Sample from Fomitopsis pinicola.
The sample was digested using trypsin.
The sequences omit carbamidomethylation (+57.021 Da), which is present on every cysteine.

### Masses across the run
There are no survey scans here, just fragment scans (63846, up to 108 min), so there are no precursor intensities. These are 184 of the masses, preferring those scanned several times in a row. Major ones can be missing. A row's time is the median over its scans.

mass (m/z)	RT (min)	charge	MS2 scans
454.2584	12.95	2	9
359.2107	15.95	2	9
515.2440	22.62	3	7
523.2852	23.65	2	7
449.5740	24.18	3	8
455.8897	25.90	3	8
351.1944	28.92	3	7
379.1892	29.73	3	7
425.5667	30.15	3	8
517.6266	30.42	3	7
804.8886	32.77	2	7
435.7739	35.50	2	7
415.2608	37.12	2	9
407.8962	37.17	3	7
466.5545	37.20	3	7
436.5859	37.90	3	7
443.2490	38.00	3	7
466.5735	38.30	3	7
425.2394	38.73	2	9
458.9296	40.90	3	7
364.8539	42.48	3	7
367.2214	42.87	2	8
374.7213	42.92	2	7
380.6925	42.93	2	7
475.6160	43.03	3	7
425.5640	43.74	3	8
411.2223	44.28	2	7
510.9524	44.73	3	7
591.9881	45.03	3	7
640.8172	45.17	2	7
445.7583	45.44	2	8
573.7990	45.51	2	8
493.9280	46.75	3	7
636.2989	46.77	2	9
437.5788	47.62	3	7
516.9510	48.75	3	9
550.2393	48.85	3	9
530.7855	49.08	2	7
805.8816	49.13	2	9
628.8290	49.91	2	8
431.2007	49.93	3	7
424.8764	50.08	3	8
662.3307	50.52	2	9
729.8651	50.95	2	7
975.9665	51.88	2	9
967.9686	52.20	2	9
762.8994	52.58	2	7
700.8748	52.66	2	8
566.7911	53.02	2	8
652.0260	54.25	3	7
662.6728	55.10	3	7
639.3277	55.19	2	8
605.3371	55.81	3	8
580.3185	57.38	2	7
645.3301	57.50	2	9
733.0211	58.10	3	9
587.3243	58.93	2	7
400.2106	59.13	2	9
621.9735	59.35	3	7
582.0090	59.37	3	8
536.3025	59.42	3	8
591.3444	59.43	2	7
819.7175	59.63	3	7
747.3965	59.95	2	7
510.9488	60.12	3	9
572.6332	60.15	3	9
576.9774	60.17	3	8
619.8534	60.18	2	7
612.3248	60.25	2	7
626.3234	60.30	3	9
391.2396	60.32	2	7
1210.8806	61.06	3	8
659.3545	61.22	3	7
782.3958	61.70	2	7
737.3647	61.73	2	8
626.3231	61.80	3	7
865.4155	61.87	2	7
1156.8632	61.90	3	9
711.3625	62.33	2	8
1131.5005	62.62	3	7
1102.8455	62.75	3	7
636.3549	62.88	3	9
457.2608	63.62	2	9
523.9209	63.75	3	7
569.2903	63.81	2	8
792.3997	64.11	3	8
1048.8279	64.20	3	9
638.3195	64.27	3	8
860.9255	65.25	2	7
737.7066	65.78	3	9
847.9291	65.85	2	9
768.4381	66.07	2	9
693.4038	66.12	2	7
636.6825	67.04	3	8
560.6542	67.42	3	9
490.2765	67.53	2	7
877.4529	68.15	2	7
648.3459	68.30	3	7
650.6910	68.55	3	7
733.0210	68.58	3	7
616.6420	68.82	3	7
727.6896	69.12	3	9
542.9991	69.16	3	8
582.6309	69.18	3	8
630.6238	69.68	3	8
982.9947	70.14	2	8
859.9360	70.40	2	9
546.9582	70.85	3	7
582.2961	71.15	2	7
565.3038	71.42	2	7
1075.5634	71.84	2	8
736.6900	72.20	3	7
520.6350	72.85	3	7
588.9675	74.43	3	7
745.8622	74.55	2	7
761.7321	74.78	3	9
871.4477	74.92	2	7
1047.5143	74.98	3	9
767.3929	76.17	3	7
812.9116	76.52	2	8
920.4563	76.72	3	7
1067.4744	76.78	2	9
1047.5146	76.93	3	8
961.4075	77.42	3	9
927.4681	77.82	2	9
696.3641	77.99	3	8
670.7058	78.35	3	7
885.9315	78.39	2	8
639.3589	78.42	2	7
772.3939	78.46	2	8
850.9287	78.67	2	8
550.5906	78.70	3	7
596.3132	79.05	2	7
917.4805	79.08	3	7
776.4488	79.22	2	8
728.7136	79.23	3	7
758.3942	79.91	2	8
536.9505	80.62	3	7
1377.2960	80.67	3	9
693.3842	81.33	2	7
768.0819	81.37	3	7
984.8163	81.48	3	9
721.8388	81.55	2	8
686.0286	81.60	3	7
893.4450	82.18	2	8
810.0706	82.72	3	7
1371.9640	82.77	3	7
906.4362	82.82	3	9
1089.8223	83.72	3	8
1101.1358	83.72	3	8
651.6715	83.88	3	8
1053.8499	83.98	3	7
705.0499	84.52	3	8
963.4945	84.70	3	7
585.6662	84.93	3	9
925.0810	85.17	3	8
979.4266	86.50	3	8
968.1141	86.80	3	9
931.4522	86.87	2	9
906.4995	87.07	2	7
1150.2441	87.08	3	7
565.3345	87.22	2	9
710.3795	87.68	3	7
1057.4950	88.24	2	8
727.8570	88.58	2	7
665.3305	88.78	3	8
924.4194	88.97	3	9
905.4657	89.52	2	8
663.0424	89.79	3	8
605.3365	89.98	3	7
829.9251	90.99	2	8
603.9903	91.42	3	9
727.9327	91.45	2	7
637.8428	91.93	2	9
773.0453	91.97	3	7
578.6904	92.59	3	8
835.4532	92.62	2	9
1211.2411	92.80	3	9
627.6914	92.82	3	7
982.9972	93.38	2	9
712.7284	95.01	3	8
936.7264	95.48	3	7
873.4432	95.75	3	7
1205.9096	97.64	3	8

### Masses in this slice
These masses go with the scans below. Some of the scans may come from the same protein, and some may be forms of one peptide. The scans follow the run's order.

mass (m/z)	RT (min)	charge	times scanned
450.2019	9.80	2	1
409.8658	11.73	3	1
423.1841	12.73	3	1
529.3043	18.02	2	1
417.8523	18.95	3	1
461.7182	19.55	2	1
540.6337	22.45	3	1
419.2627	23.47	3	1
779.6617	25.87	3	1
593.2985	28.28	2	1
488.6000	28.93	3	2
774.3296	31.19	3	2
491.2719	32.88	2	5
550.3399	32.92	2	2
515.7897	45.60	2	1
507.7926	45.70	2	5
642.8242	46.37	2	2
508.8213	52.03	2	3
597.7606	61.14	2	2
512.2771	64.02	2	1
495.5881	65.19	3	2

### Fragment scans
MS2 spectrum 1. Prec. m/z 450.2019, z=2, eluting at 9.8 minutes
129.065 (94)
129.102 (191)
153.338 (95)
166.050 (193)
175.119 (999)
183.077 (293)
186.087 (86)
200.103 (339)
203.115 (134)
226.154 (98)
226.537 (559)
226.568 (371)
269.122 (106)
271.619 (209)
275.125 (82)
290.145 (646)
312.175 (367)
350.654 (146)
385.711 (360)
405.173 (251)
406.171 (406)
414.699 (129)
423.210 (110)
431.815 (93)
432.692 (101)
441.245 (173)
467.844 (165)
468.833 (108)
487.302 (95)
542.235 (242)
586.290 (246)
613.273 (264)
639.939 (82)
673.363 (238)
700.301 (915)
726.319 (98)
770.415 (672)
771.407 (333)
Putative peptide: AQSAHDDR, 99%
Protein: Uncharacterized protein (FOMPIDRAFT_40340, S8FMG0, Fomitopsis schrenkii)
Matched peaks: 175.119 [y1] | 700.301 [y6] | 290.145 [y2] | 406.171 [y7-NH3²⁺] | 200.103 [b2] | 183.077 [b2-NH3] | 613.273 [y5] | 405.173 [y3] | 542.235 [y4] | 271.619 [y4²⁺] | 350.654 [y6²⁺] | 269.122 [b3-H2O]

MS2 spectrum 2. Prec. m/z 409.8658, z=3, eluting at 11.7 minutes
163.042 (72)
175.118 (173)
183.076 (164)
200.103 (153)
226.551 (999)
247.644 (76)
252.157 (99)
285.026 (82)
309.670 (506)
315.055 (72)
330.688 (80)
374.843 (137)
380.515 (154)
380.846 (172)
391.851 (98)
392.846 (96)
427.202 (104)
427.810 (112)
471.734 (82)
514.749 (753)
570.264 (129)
Relative to scan 1, the neutral mass is about 328.19 Da heavier. Shared peaks include that scan's b2 and y1. Moved by the same mass, divided by the ion's charge: that scan's y6²⁺ to 514.749 (y9²⁺ here).
Putative peptide: AQSAHDDRATR, 90%
Protein: Uncharacterized protein (FOMPIDRAFT_40340, S8FMG0, Fomitopsis schrenkii)
Matched peaks: 514.749 [y9²⁺] | 309.670 [y5²⁺] | 175.118 [y1] | 183.076 [b2-NH3] | 200.103 [b2] | 570.264 [y10-NH3²⁺] | 427.202 [y7-NH3²⁺] | 252.157 [y4²⁺]

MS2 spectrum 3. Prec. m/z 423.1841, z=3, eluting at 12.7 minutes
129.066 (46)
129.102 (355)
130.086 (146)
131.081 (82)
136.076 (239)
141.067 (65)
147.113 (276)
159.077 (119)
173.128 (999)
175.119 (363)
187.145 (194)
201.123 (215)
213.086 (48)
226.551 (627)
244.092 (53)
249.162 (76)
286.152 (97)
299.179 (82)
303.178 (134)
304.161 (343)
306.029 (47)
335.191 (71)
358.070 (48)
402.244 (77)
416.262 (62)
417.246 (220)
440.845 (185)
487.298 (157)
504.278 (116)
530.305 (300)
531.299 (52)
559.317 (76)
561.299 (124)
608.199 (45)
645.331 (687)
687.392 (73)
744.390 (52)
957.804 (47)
Putative peptide: GM[Oxidation]HYSDGSIER, 99%
Protein: Cobalamin-independent methionine synthase MetE C-terminal/archaeal domain-containing protein (FOMPIDRAFT_1022060, S8EFN1, Fomitopsis schrenkii)
Matched peaks: 175.119 [y1] | 304.161 [y2] | 136.076 [immonium Y] | 417.246 [y3] | 561.299 [y5] | 504.278 [y4] | 286.152 [y2-H2O] | 141.067 [b2-CH4SO] | 244.092 [b4-H2O²⁺]

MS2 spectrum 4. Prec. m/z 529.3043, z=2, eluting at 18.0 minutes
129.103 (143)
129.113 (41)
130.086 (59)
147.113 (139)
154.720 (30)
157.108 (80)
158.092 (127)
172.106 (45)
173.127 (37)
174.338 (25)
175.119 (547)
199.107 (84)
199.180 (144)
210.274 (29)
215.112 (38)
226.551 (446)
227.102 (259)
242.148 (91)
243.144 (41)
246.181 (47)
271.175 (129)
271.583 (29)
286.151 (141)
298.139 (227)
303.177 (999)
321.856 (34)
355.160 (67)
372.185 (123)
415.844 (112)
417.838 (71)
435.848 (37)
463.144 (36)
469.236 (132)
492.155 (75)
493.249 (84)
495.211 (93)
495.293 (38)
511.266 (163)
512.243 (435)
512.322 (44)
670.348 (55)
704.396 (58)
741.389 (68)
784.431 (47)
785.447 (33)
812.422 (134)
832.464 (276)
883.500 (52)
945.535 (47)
Putative peptide: unidentified

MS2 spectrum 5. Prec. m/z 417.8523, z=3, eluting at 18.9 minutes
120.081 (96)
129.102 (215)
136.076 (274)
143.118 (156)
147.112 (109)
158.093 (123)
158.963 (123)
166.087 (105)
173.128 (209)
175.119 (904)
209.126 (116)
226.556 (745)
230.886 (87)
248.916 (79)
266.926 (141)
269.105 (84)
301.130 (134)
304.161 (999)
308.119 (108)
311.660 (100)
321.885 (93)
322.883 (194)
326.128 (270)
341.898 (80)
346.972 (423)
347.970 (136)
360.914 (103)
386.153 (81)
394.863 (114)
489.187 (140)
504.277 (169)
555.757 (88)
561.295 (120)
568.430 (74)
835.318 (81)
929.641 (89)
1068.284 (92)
Against scan 3, the neutral mass is about 16.00 Da lighter. The peaks in common include scan 3's y1, y2, y4 and y5.
Putative peptide: GMHYSDGSIER, 99%
Protein: Cobalamin-independent methionine synthase MetE C-terminal/archaeal domain-containing protein (FOMPIDRAFT_1022060, S8EFN1, Fomitopsis schrenkii)
Matched peaks: 304.161 [y2] | 175.119 [y1] | 136.076 [immonium Y] | 326.128 [b3] | 504.277 [y4] | 489.187 [b4] | 301.130 [int(HY)] | 158.093 [y1-NH3] | 561.295 [y5] | 209.126 [y3²⁺] | 308.119 [b3-H2O] | 269.105 [int(MH)]

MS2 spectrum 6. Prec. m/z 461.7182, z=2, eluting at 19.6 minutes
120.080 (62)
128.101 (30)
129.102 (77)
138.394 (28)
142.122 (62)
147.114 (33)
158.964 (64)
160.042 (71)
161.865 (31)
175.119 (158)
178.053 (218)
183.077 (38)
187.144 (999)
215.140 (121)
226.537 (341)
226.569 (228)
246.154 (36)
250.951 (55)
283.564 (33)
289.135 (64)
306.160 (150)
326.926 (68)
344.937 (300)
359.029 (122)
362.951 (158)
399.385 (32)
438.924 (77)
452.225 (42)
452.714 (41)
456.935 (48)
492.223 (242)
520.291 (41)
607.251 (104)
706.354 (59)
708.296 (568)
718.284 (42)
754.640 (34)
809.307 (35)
Putative peptide: TITDGEMR, 99%
Protein: Cobalamin-independent methionine synthase MetE C-terminal/archaeal domain-containing protein (FOMPIDRAFT_1022060, S8EFN1, Fomitopsis schrenkii)
Matched peaks: 187.144 [a2] | 708.296 [y6] | 492.223 [y4] | 175.119 [y1] | 306.160 [y2] | 215.140 [b2] | 607.251 [y5] | 289.135 [y2-NH3] | 452.714 [parent-H2O²⁺]

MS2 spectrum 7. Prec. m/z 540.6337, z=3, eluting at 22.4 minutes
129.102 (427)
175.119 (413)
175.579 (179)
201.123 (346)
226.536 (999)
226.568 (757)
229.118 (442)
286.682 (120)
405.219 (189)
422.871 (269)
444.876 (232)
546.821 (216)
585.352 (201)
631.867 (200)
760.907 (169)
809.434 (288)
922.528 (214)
Putative peptide: VEEAVGIISHGQPKR, 99%
Protein: Cobalamin-independent methionine synthase MetE C-terminal/archaeal domain-containing protein (FOMPIDRAFT_1022060, S8EFN1, Fomitopsis schrenkii)
Matched peaks: 229.118 [b2] | 175.119 [y1] | 201.123 [a2] | 809.434 [y7] | 546.821 [y10²⁺] | 922.528 [y8] | 585.352 [y5] | 631.867 [y12²⁺] | 405.219 [y7²⁺] | 760.907 [y14²⁺]

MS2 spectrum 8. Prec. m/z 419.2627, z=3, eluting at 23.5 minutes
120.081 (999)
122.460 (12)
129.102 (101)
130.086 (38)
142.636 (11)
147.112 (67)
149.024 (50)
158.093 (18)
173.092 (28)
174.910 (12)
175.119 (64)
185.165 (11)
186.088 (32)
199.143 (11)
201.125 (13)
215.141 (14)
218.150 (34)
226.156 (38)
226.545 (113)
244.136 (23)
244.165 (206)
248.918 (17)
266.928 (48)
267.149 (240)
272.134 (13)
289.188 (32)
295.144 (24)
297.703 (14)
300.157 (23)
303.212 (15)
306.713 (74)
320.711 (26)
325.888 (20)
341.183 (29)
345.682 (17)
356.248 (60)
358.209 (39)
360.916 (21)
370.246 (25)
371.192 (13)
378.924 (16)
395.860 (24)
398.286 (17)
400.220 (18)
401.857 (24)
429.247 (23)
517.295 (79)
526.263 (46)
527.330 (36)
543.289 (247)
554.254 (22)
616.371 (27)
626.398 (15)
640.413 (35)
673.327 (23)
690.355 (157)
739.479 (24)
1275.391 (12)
Putative peptide: RKLELVVEAAK, 90%
Protein: Cobalamin-independent methionine synthase MetE C-terminal/archaeal domain-containing protein (FOMPIDRAFT_1022060, S8EFN1, Fomitopsis schrenkii)
Matched peaks: 129.102 [y1-H2O] | 517.295 [y5] | 147.112 [y1] | 130.086 [y1-NH3] | 527.330 [b4] | 640.413 [b5] | 218.150 [y2] | 289.188 [y3] | 616.371 [y6] | 320.711 [b5²⁺] | 370.246 [b6²⁺] | 739.479 [b6] | 400.220 [y4-H2O] | 398.286 [b3] | 201.125 [y2-NH3]
Probable second peptide in the scan: FFNANPK [z=2] - 244.165 [y2] | 295.144 [b2] | 358.209 [y3] | 429.247 [y4] | 543.289 [y5] | 690.355 [y6]

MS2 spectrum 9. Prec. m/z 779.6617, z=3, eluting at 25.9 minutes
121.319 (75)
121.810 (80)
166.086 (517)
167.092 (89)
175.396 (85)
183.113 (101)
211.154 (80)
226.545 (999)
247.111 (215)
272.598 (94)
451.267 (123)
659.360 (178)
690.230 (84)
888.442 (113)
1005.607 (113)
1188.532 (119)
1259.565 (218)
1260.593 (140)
Putative peptide: VM[Oxidation]ESGDEDAQADANNDHAYLR, 90%
Protein: Uncharacterized protein (FOMPIDRAFT_40340, S8FMG0, Fomitopsis schrenkii)
Matched peaks: 1259.565 [y11] | 247.111 [b2] | 659.360 [y5] | 451.267 [y3] | 1188.532 [y10] | 888.442 [y7] | 183.113 [b2-CH4SO]

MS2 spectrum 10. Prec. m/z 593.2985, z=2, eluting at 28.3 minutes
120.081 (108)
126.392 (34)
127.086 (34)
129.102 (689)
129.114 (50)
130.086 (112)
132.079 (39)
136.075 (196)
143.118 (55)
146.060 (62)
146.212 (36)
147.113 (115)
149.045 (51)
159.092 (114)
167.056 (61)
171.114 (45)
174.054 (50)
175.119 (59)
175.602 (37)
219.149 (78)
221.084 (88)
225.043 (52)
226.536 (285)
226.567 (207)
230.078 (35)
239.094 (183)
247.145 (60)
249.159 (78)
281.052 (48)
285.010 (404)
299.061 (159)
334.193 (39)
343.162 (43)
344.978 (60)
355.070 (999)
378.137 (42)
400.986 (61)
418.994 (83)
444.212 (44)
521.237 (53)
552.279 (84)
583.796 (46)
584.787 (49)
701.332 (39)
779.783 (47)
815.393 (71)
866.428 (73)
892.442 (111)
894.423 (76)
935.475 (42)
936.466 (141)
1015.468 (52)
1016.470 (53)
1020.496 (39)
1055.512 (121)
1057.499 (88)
Putative peptide: no reliable match

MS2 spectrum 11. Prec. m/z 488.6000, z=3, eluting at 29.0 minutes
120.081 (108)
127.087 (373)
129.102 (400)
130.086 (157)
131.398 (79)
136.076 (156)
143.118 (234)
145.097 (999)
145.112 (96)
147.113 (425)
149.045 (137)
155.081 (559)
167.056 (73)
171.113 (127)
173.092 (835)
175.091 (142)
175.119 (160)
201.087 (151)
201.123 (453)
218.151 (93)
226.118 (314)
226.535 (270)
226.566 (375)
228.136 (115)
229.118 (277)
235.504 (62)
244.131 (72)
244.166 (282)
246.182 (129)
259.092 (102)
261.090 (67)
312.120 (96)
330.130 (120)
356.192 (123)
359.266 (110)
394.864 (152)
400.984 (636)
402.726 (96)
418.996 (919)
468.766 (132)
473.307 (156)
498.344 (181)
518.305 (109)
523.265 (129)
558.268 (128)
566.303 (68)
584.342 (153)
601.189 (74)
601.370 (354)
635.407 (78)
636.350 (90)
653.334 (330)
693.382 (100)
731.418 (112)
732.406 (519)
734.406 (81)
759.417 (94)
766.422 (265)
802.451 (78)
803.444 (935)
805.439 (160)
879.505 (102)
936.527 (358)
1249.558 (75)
Against scan 7, the neutral mass is about 156.10 Da lighter. Recurring here: scan 7's b2. Shifted by that mass, divided by the ion's charge: scan 7's y7 to 653.334 (y6 here), y8 to 766.422 (y7 here), y10²⁺ to 468.766 (y9²⁺ here).
Putative peptide: VEEAVGIISHGQPK, 99%
Protein: Cobalamin-independent methionine synthase MetE C-terminal/archaeal domain-containing protein (FOMPIDRAFT_1022060, S8EFN1, Fomitopsis schrenkii)
Matched peaks: 201.123 [a2] | 147.113 [y1] | 129.102 [y1-H2O] | 936.527 [y9] | 653.334 [y6] | 244.166 [y2] | 229.118 [b2] | 766.422 [y7] | 130.086 [y1-NH3] | 468.766 [y9²⁺] | 518.305 [y10²⁺] | 879.505 [y8] | 566.303 [y5]
Probable second peptide in the scan: ATAMQNLVK [z=2] - 173.092 [b2] | 244.131 [b3] | 246.182 [y2] | 359.266 [y3] | 473.307 [y4] | 601.370 [y5] | 732.406 [y6] | 803.444 [y7]

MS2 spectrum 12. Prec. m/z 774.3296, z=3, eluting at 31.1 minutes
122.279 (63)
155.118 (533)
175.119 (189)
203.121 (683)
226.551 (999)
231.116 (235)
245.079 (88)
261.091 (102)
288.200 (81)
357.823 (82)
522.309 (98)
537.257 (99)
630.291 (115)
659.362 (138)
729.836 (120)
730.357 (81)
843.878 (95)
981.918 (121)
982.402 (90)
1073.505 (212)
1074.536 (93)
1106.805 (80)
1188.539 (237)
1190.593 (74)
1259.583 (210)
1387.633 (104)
Compared with scan 9, the neutral mass is about 16.00 Da lighter. Recurring here: scan 9's y5, y10 and y11. Moved by the same mass: scan 9's b2 to 231.116.
Putative peptide: VMESGDEDAQADANNDHAYLR, 99%
Protein: Uncharacterized protein (FOMPIDRAFT_40340, S8FMG0, Fomitopsis schrenkii)
Matched peaks: 203.121 [a2] | 1188.539 [y10] | 231.116 [b2] | 1073.505 [y9] | 1259.583 [y11] | 175.119 [y1] | 659.362 [y5] | 729.836 [y13²⁺] | 630.291 [y11²⁺] | 1387.633 [y12] | 261.091 [int(ME)] | 537.257 [y9²⁺] | 522.309 [y4] | 245.079 [int(DE)] | 288.200 [y2]

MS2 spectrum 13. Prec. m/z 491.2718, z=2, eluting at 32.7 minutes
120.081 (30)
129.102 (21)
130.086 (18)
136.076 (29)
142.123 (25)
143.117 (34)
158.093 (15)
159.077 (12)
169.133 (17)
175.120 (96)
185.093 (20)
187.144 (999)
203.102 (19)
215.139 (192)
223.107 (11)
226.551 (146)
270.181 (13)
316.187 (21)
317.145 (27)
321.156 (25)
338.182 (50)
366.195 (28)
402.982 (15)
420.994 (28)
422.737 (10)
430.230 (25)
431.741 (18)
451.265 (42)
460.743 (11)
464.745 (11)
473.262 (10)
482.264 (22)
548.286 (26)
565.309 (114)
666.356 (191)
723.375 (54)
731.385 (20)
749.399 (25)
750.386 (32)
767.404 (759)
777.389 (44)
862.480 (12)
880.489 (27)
Putative peptide: TLTTNLYR, 99%
Protein: Uncharacterized protein (FOMPIDRAFT_40340, S8FMG0, Fomitopsis schrenkii)
Matched peaks: 187.144 [a2] | 767.404 [y6] | 215.139 [b2] | 666.356 [y5] | 565.309 [y4] | 175.120 [y1] | 338.182 [y2] | 451.265 [y3] | 136.076 [immonium Y] | 880.489 [y7] | 317.145 [int(TTN)] | 548.286 [y4-NH3] | 321.156 [y2-NH3] | 749.399 [y6-H2O] | 430.230 [int(LTTN)] | 482.264 [parent-H2O²⁺] | 316.187 [b3] | 185.093 [int(TT-H2O)] | 203.102 [int(TT)] | 431.741 [y7-H2O²⁺] | 158.093 [y1-NH3] | 862.480 [y7-H2O]

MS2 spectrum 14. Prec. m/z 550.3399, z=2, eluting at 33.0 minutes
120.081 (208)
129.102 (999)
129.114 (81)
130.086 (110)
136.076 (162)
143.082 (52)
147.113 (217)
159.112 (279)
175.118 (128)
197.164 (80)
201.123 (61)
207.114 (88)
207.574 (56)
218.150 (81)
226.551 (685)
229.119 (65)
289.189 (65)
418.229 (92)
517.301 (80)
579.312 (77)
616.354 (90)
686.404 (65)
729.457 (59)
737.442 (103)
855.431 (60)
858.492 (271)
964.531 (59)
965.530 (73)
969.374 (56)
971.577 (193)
Compared with scan 8, this peptide measures about 156.10 Da lighter. Shared peaks include that scan's y1, y2, y3 and y5.
Putative peptide: KLELVVEAAK, 99%
Protein: Cobalamin-independent methionine synthase MetE C-terminal/archaeal domain-containing protein (FOMPIDRAFT_1022060, S8EFN1, Fomitopsis schrenkii)
Matched peaks: 129.102 [y1-H2O] | 858.492 [y8] | 147.113 [y1] | 971.577 [y9] | 130.086 [y1-NH3] | 418.229 [y4] | 218.150 [y2] | 517.301 [y5] | 289.189 [y3] | 201.123 [y2-NH3] | 729.457 [y7]

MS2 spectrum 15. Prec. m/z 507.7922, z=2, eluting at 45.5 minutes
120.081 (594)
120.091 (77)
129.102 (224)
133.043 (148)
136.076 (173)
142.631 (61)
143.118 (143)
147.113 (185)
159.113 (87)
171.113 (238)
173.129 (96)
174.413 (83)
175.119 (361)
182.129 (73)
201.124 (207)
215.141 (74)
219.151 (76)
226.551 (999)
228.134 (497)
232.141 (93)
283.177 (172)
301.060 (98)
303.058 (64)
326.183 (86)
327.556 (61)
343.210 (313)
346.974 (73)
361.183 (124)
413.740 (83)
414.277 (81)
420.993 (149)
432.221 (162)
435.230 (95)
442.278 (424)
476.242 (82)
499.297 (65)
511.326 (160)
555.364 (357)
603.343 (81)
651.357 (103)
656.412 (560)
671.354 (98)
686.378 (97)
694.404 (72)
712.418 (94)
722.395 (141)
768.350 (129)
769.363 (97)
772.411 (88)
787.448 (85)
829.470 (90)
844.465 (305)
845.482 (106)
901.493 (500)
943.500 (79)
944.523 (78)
Putative peptide: LGGMTIVPAR, 99%
Protein: Cobalamin-independent methionine synthase MetE C-terminal/archaeal domain-containing protein (FOMPIDRAFT_1022060, S8EFN1, Fomitopsis schrenkii)
Matched peaks: 656.412 [y6] | 901.493 [y9] | 228.134 [b3] | 442.278 [y4] | 175.119 [y1] | 555.364 [y5] | 343.210 [y3] | 844.465 [y8] | 171.113 [b2] | 143.118 [a2] | 326.183 [y3-NH3] | 787.448 [y7] | 413.740 [y8-H2O²⁺]

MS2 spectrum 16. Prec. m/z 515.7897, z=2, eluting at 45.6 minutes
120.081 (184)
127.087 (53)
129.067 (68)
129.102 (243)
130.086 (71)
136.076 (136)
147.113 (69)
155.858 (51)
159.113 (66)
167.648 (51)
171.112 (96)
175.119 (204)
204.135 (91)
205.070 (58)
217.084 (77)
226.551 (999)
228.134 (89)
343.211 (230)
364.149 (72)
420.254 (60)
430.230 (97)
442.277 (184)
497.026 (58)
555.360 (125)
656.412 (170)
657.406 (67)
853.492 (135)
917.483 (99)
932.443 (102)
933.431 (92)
Compared with scan 15, this peptide measures about 16.00 Da heavier. The peaks in common include that scan's b2, b3, y1, y3, y4, y5 and y6. Moved by the same mass: that scan's y9 to 917.483.
Putative peptide: LGGM[Oxidation]TIVPAR, 99%
Protein: Cobalamin-independent methionine synthase MetE C-terminal/archaeal domain-containing protein (FOMPIDRAFT_1022060, S8EFN1, Fomitopsis schrenkii)
Matched peaks: 343.211 [y3] | 175.119 [y1] | 442.277 [y4] | 656.412 [y6] | 853.492 [y9-CH4SO] | 555.360 [y5] | 917.483 [y9] | 171.112 [b2] | 228.134 [b3]

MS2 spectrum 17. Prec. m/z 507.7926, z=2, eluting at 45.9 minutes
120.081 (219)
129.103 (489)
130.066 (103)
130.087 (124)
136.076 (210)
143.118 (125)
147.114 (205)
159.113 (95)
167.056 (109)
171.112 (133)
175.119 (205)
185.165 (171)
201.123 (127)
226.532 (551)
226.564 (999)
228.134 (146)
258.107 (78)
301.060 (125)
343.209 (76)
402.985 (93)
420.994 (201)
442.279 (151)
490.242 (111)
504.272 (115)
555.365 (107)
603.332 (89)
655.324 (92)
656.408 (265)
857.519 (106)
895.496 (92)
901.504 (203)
The same precursor as scan 15 and at about the same time. Shared peaks include that scan's b2, b3, y1, y3, y4, y5, y6 and y9.
Putative peptide: LGGMTIVPAR, 99%
Protein: Cobalamin-independent methionine synthase MetE C-terminal/archaeal domain-containing protein (FOMPIDRAFT_1022060, S8EFN1, Fomitopsis schrenkii)
Matched peaks: 656.408 [y6] | 175.119 [y1] | 901.504 [y9] | 442.279 [y4] | 228.134 [b3] | 171.112 [b2] | 143.118 [a2] | 555.365 [y5] | 343.209 [y3]

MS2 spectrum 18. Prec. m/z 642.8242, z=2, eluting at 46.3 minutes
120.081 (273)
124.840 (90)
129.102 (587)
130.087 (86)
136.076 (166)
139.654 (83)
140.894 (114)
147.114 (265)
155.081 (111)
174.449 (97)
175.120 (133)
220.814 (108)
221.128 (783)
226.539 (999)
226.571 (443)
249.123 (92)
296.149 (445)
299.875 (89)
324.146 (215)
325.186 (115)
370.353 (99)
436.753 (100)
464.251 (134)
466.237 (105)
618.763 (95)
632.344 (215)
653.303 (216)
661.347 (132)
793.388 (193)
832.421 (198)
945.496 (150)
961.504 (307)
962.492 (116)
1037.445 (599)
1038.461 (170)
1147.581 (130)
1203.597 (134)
Putative peptide: HWSIEPASVMK, 99%
Protein: Uncharacterized protein (FOMPIDRAFT_40340, S8FMG0, Fomitopsis schrenkii)
Matched peaks: 129.102 [y1-H2O] | 296.149 [a2] | 961.504 [y9] | 147.114 [y1] | 653.303 [b5] | 324.146 [b2] | 632.344 [y6] | 464.251 [y4] | 1147.581 [y10] | 130.087 [y1-NH3]

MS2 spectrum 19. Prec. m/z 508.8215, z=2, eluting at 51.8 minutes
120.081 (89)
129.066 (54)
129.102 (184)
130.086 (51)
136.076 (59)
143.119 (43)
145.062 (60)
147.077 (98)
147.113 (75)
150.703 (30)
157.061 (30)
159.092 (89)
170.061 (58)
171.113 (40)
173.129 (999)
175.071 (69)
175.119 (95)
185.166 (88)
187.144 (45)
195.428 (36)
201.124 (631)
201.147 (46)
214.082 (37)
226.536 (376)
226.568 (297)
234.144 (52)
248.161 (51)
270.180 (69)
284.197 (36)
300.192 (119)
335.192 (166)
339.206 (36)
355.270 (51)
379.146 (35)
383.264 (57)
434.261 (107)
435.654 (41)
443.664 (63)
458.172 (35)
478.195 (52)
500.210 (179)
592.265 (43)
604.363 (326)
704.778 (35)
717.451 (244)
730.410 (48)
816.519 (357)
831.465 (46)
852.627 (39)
Putative peptide: TVVLGIVSTK, 99%
Protein: Cobalamin-independent methionine synthase MetE C-terminal/archaeal domain-containing protein (FOMPIDRAFT_1022060, S8EFN1, Fomitopsis schrenkii)
Matched peaks: 173.129 [a2] | 201.124 [b2] | 816.519 [y8] | 604.363 [y6] | 717.451 [y7] | 129.102 [y1-H2O] | 335.192 [y3] | 300.192 [b3] | 434.261 [y4] | 147.113 [y1] | 270.180 [int(VLG)] | 383.264 [int(VLGI)] | 248.161 [y2] | 130.086 [y1-NH3] | 143.119 [int(LG-CO)] | 171.113 [int(LG)] | 284.197 [int(LGI)]

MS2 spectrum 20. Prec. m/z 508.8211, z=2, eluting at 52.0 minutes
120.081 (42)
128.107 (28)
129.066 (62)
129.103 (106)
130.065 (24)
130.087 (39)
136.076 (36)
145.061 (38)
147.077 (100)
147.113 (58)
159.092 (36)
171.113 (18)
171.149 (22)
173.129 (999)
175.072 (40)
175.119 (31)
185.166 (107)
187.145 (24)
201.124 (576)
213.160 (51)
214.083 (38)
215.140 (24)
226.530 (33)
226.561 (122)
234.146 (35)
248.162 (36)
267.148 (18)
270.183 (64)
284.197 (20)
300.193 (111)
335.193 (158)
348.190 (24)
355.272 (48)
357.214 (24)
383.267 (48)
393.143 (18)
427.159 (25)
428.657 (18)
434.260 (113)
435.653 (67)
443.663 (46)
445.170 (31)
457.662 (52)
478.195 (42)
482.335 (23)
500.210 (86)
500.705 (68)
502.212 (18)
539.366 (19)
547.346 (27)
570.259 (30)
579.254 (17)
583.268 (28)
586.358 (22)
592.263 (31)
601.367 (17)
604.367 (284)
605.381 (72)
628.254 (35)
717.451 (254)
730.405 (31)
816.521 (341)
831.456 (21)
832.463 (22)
Same precursor as scan 19 and at about the same time. Recurring here: scan 19's b3, y1, y2, y3, y4, y6, y7 and y8.
Putative peptide: TVVLGIVSTK, 99%
Protein: Cobalamin-independent methionine synthase MetE C-terminal/archaeal domain-containing protein (FOMPIDRAFT_1022060, S8EFN1, Fomitopsis schrenkii)
Matched peaks: 173.129 [a2] | 201.124 [b2] | 816.521 [y8] | 604.367 [y6] | 717.451 [y7] | 335.193 [y3] | 434.260 [y4] | 300.193 [b3] | 185.166 [int(VL-CO)] | 129.103 [y1-H2O] | 270.183 [int(VLG)] | 147.113 [y1] | 213.160 [int(VL)] | 383.267 [int(VLGI)] | 130.087 [y1-NH3] | 248.162 [y2] | 547.346 [y5] | 357.214 [int(GIVS)] | 586.358 [y6-H2O] | 284.197 [int(LGI)] | 171.113 [int(LG)]

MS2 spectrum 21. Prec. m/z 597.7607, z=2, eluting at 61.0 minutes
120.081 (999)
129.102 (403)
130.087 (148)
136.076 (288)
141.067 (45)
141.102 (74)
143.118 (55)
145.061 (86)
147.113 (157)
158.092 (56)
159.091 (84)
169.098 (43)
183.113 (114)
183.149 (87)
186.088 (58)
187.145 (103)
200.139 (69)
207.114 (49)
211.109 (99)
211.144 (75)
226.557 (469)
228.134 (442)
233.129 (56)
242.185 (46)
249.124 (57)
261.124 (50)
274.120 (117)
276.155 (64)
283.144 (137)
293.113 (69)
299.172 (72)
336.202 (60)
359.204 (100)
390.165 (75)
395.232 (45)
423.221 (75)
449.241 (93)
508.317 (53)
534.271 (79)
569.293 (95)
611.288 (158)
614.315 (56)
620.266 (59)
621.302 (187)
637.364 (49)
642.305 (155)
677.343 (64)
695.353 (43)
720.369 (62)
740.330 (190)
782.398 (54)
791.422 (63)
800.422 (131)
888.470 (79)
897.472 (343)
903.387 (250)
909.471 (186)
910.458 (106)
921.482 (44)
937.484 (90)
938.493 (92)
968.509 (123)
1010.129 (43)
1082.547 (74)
Putative peptide: GSFYEGMFEK, 99%
Protein: Cobalamin-independent methionine synthase MetE C-terminal/archaeal domain-containing protein (FOMPIDRAFT_1022060, S8EFN1, Fomitopsis schrenkii)
Matched peaks: 120.081 [immonium F] | 129.102 [y1-H2O] | 136.076 [immonium Y] | 903.387 [y7] | 740.330 [y6] | 611.288 [y5] | 147.113 [y1] | 130.087 [y1-NH3] | 274.120 [b3-H2O] | 145.061 [b2] | 423.221 [y3] | 276.155 [y2]
Probable second peptide in the scan: INAPYETFIK [z=2] - 228.134 [b2] | 299.172 [b3] | 508.317 [y4] | 800.422 [y6] | 897.472 [y7] | 968.509 [y8] | 1082.547 [y9]

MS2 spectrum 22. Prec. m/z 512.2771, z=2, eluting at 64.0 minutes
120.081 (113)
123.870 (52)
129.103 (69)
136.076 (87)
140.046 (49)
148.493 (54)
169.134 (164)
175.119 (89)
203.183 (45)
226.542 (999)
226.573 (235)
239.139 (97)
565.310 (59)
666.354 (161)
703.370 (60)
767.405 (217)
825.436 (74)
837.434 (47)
Relative to scan 13, this peptide measures about 42.01 Da heavier. Shared peaks include scan 13's y1, y4, y5 and y6.
Putative peptide: [Acetyl]-TLTTNLYR, 99%
Protein: Uncharacterized protein (FOMPIDRAFT_40340, S8FMG0, Fomitopsis schrenkii)
Matched peaks: 767.405 [y6] | 666.354 [y5] | 239.139 [b2-H2O] | 175.119 [y1] | 136.076 [immonium Y] | 565.310 [y4]

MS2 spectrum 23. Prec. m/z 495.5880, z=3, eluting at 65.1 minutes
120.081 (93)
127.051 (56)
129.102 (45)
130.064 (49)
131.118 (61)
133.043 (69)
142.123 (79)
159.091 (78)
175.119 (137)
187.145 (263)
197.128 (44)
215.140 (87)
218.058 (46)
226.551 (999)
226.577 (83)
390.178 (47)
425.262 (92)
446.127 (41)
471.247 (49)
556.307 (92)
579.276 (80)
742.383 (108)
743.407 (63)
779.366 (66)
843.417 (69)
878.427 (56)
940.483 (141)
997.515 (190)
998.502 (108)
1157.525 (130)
Putative peptide: ITICGPTWMHLR, 99%
Protein: Cobalamin-independent methionine synthase MetE C-terminal/archaeal domain-containing protein (FOMPIDRAFT_1022060, S8EFN1, Fomitopsis schrenkii)
Matched peaks: 187.145 [a2] | 997.515 [y8] | 940.483 [y7] | 175.119 [y1] | 1157.525 [y9] | 742.383 [y5] | 556.307 [y4] | 425.262 [y3] | 215.140 [b2] | 579.276 [y9²⁺] | 159.091 [immonium W] | 133.043 [immonium C(cam)] | 843.417 [y6] | 218.058 [int(CG)] | 197.128 [b2-H2O]

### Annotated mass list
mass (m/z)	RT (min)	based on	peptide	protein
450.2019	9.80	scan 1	AQSAHDDR	Uncharacterized protein (S8FMG0)
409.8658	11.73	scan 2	AQSAHDDRATR	Uncharacterized protein (S8FMG0)
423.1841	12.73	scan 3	GM[Oxidation]HYSDGSIER	Cobalamin-independent methionine synthase MetE C-terminal/archaeal domain-containing protein (S8EFN1)
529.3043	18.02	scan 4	not assigned	-
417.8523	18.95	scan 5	GMHYSDGSIER	Cobalamin-independent methionine synthase MetE C-terminal/archaeal domain-containing protein (S8EFN1)
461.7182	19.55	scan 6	TITDGEMR	Cobalamin-independent methionine synthase MetE C-terminal/archaeal domain-containing protein (S8EFN1)
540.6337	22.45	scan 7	VEEAVGIISHGQPKR	Cobalamin-independent methionine synthase MetE C-terminal/archaeal domain-containing protein (S8EFN1)
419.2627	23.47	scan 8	RKLELVVEAAK	Cobalamin-independent methionine synthase MetE C-terminal/archaeal domain-containing protein (S8EFN1)
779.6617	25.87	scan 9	VM[Oxidation]ESGDEDAQADANNDHAYLR	Uncharacterized protein (S8FMG0)
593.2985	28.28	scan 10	not assigned	-
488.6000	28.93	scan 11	VEEAVGIISHGQPK	Cobalamin-independent methionine synthase MetE C-terminal/archaeal domain-containing protein (S8EFN1)
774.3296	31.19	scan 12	VMESGDEDAQADANNDHAYLR	Uncharacterized protein (S8FMG0)
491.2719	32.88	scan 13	TLTTNLYR	Uncharacterized protein (S8FMG0)
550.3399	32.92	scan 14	KLELVVEAAK	Cobalamin-independent methionine synthase MetE C-terminal/archaeal domain-containing protein (S8EFN1)
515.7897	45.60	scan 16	LGGM[Oxidation]TIVPAR	Cobalamin-independent methionine synthase MetE C-terminal/archaeal domain-containing protein (S8EFN1)
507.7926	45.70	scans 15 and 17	LGGMTIVPAR	Cobalamin-independent methionine synthase MetE C-terminal/archaeal domain-containing protein (S8EFN1)
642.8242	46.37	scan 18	HWSIEPASVMK	Uncharacterized protein (S8FMG0)
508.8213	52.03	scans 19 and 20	TVVLGIVSTK	Cobalamin-independent methionine synthase MetE C-terminal/archaeal domain-containing protein (S8EFN1)
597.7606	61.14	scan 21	GSFYEGMFEK	Cobalamin-independent methionine synthase MetE C-terminal/archaeal domain-containing protein (S8EFN1)
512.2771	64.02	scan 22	[Acetyl]-TLTTNLYR	Uncharacterized protein (S8FMG0)
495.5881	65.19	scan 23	ITICGPTWMHLR	Cobalamin-independent methionine synthase MetE C-terminal/archaeal domain-containing protein (S8EFN1)

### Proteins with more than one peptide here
- Scans 1, 2, 9, 12, 13, 18 and 22: 5 peptides of Uncharacterized protein (FOMPIDRAFT_40340, S8FMG0, Fomitopsis schrenkii). These scans cover residues 2-9, 51-61, 99-109 and 183-203 of its 217 residues.
- Scans 3, 5, 6, 7, 8, 11, 14, 15, 16, 17, 19, 20, 21 and 23: 10 peptides of Cobalamin-independent methionine synthase MetE C-terminal/archaeal domain-containing protein (FOMPIDRAFT_1022060, S8EFN1, Fomitopsis schrenkii). These scans cover residues 62-69, 71-90, 150-161, 263-273, 310-319, 333-347 and 380-390 of its 394 residues.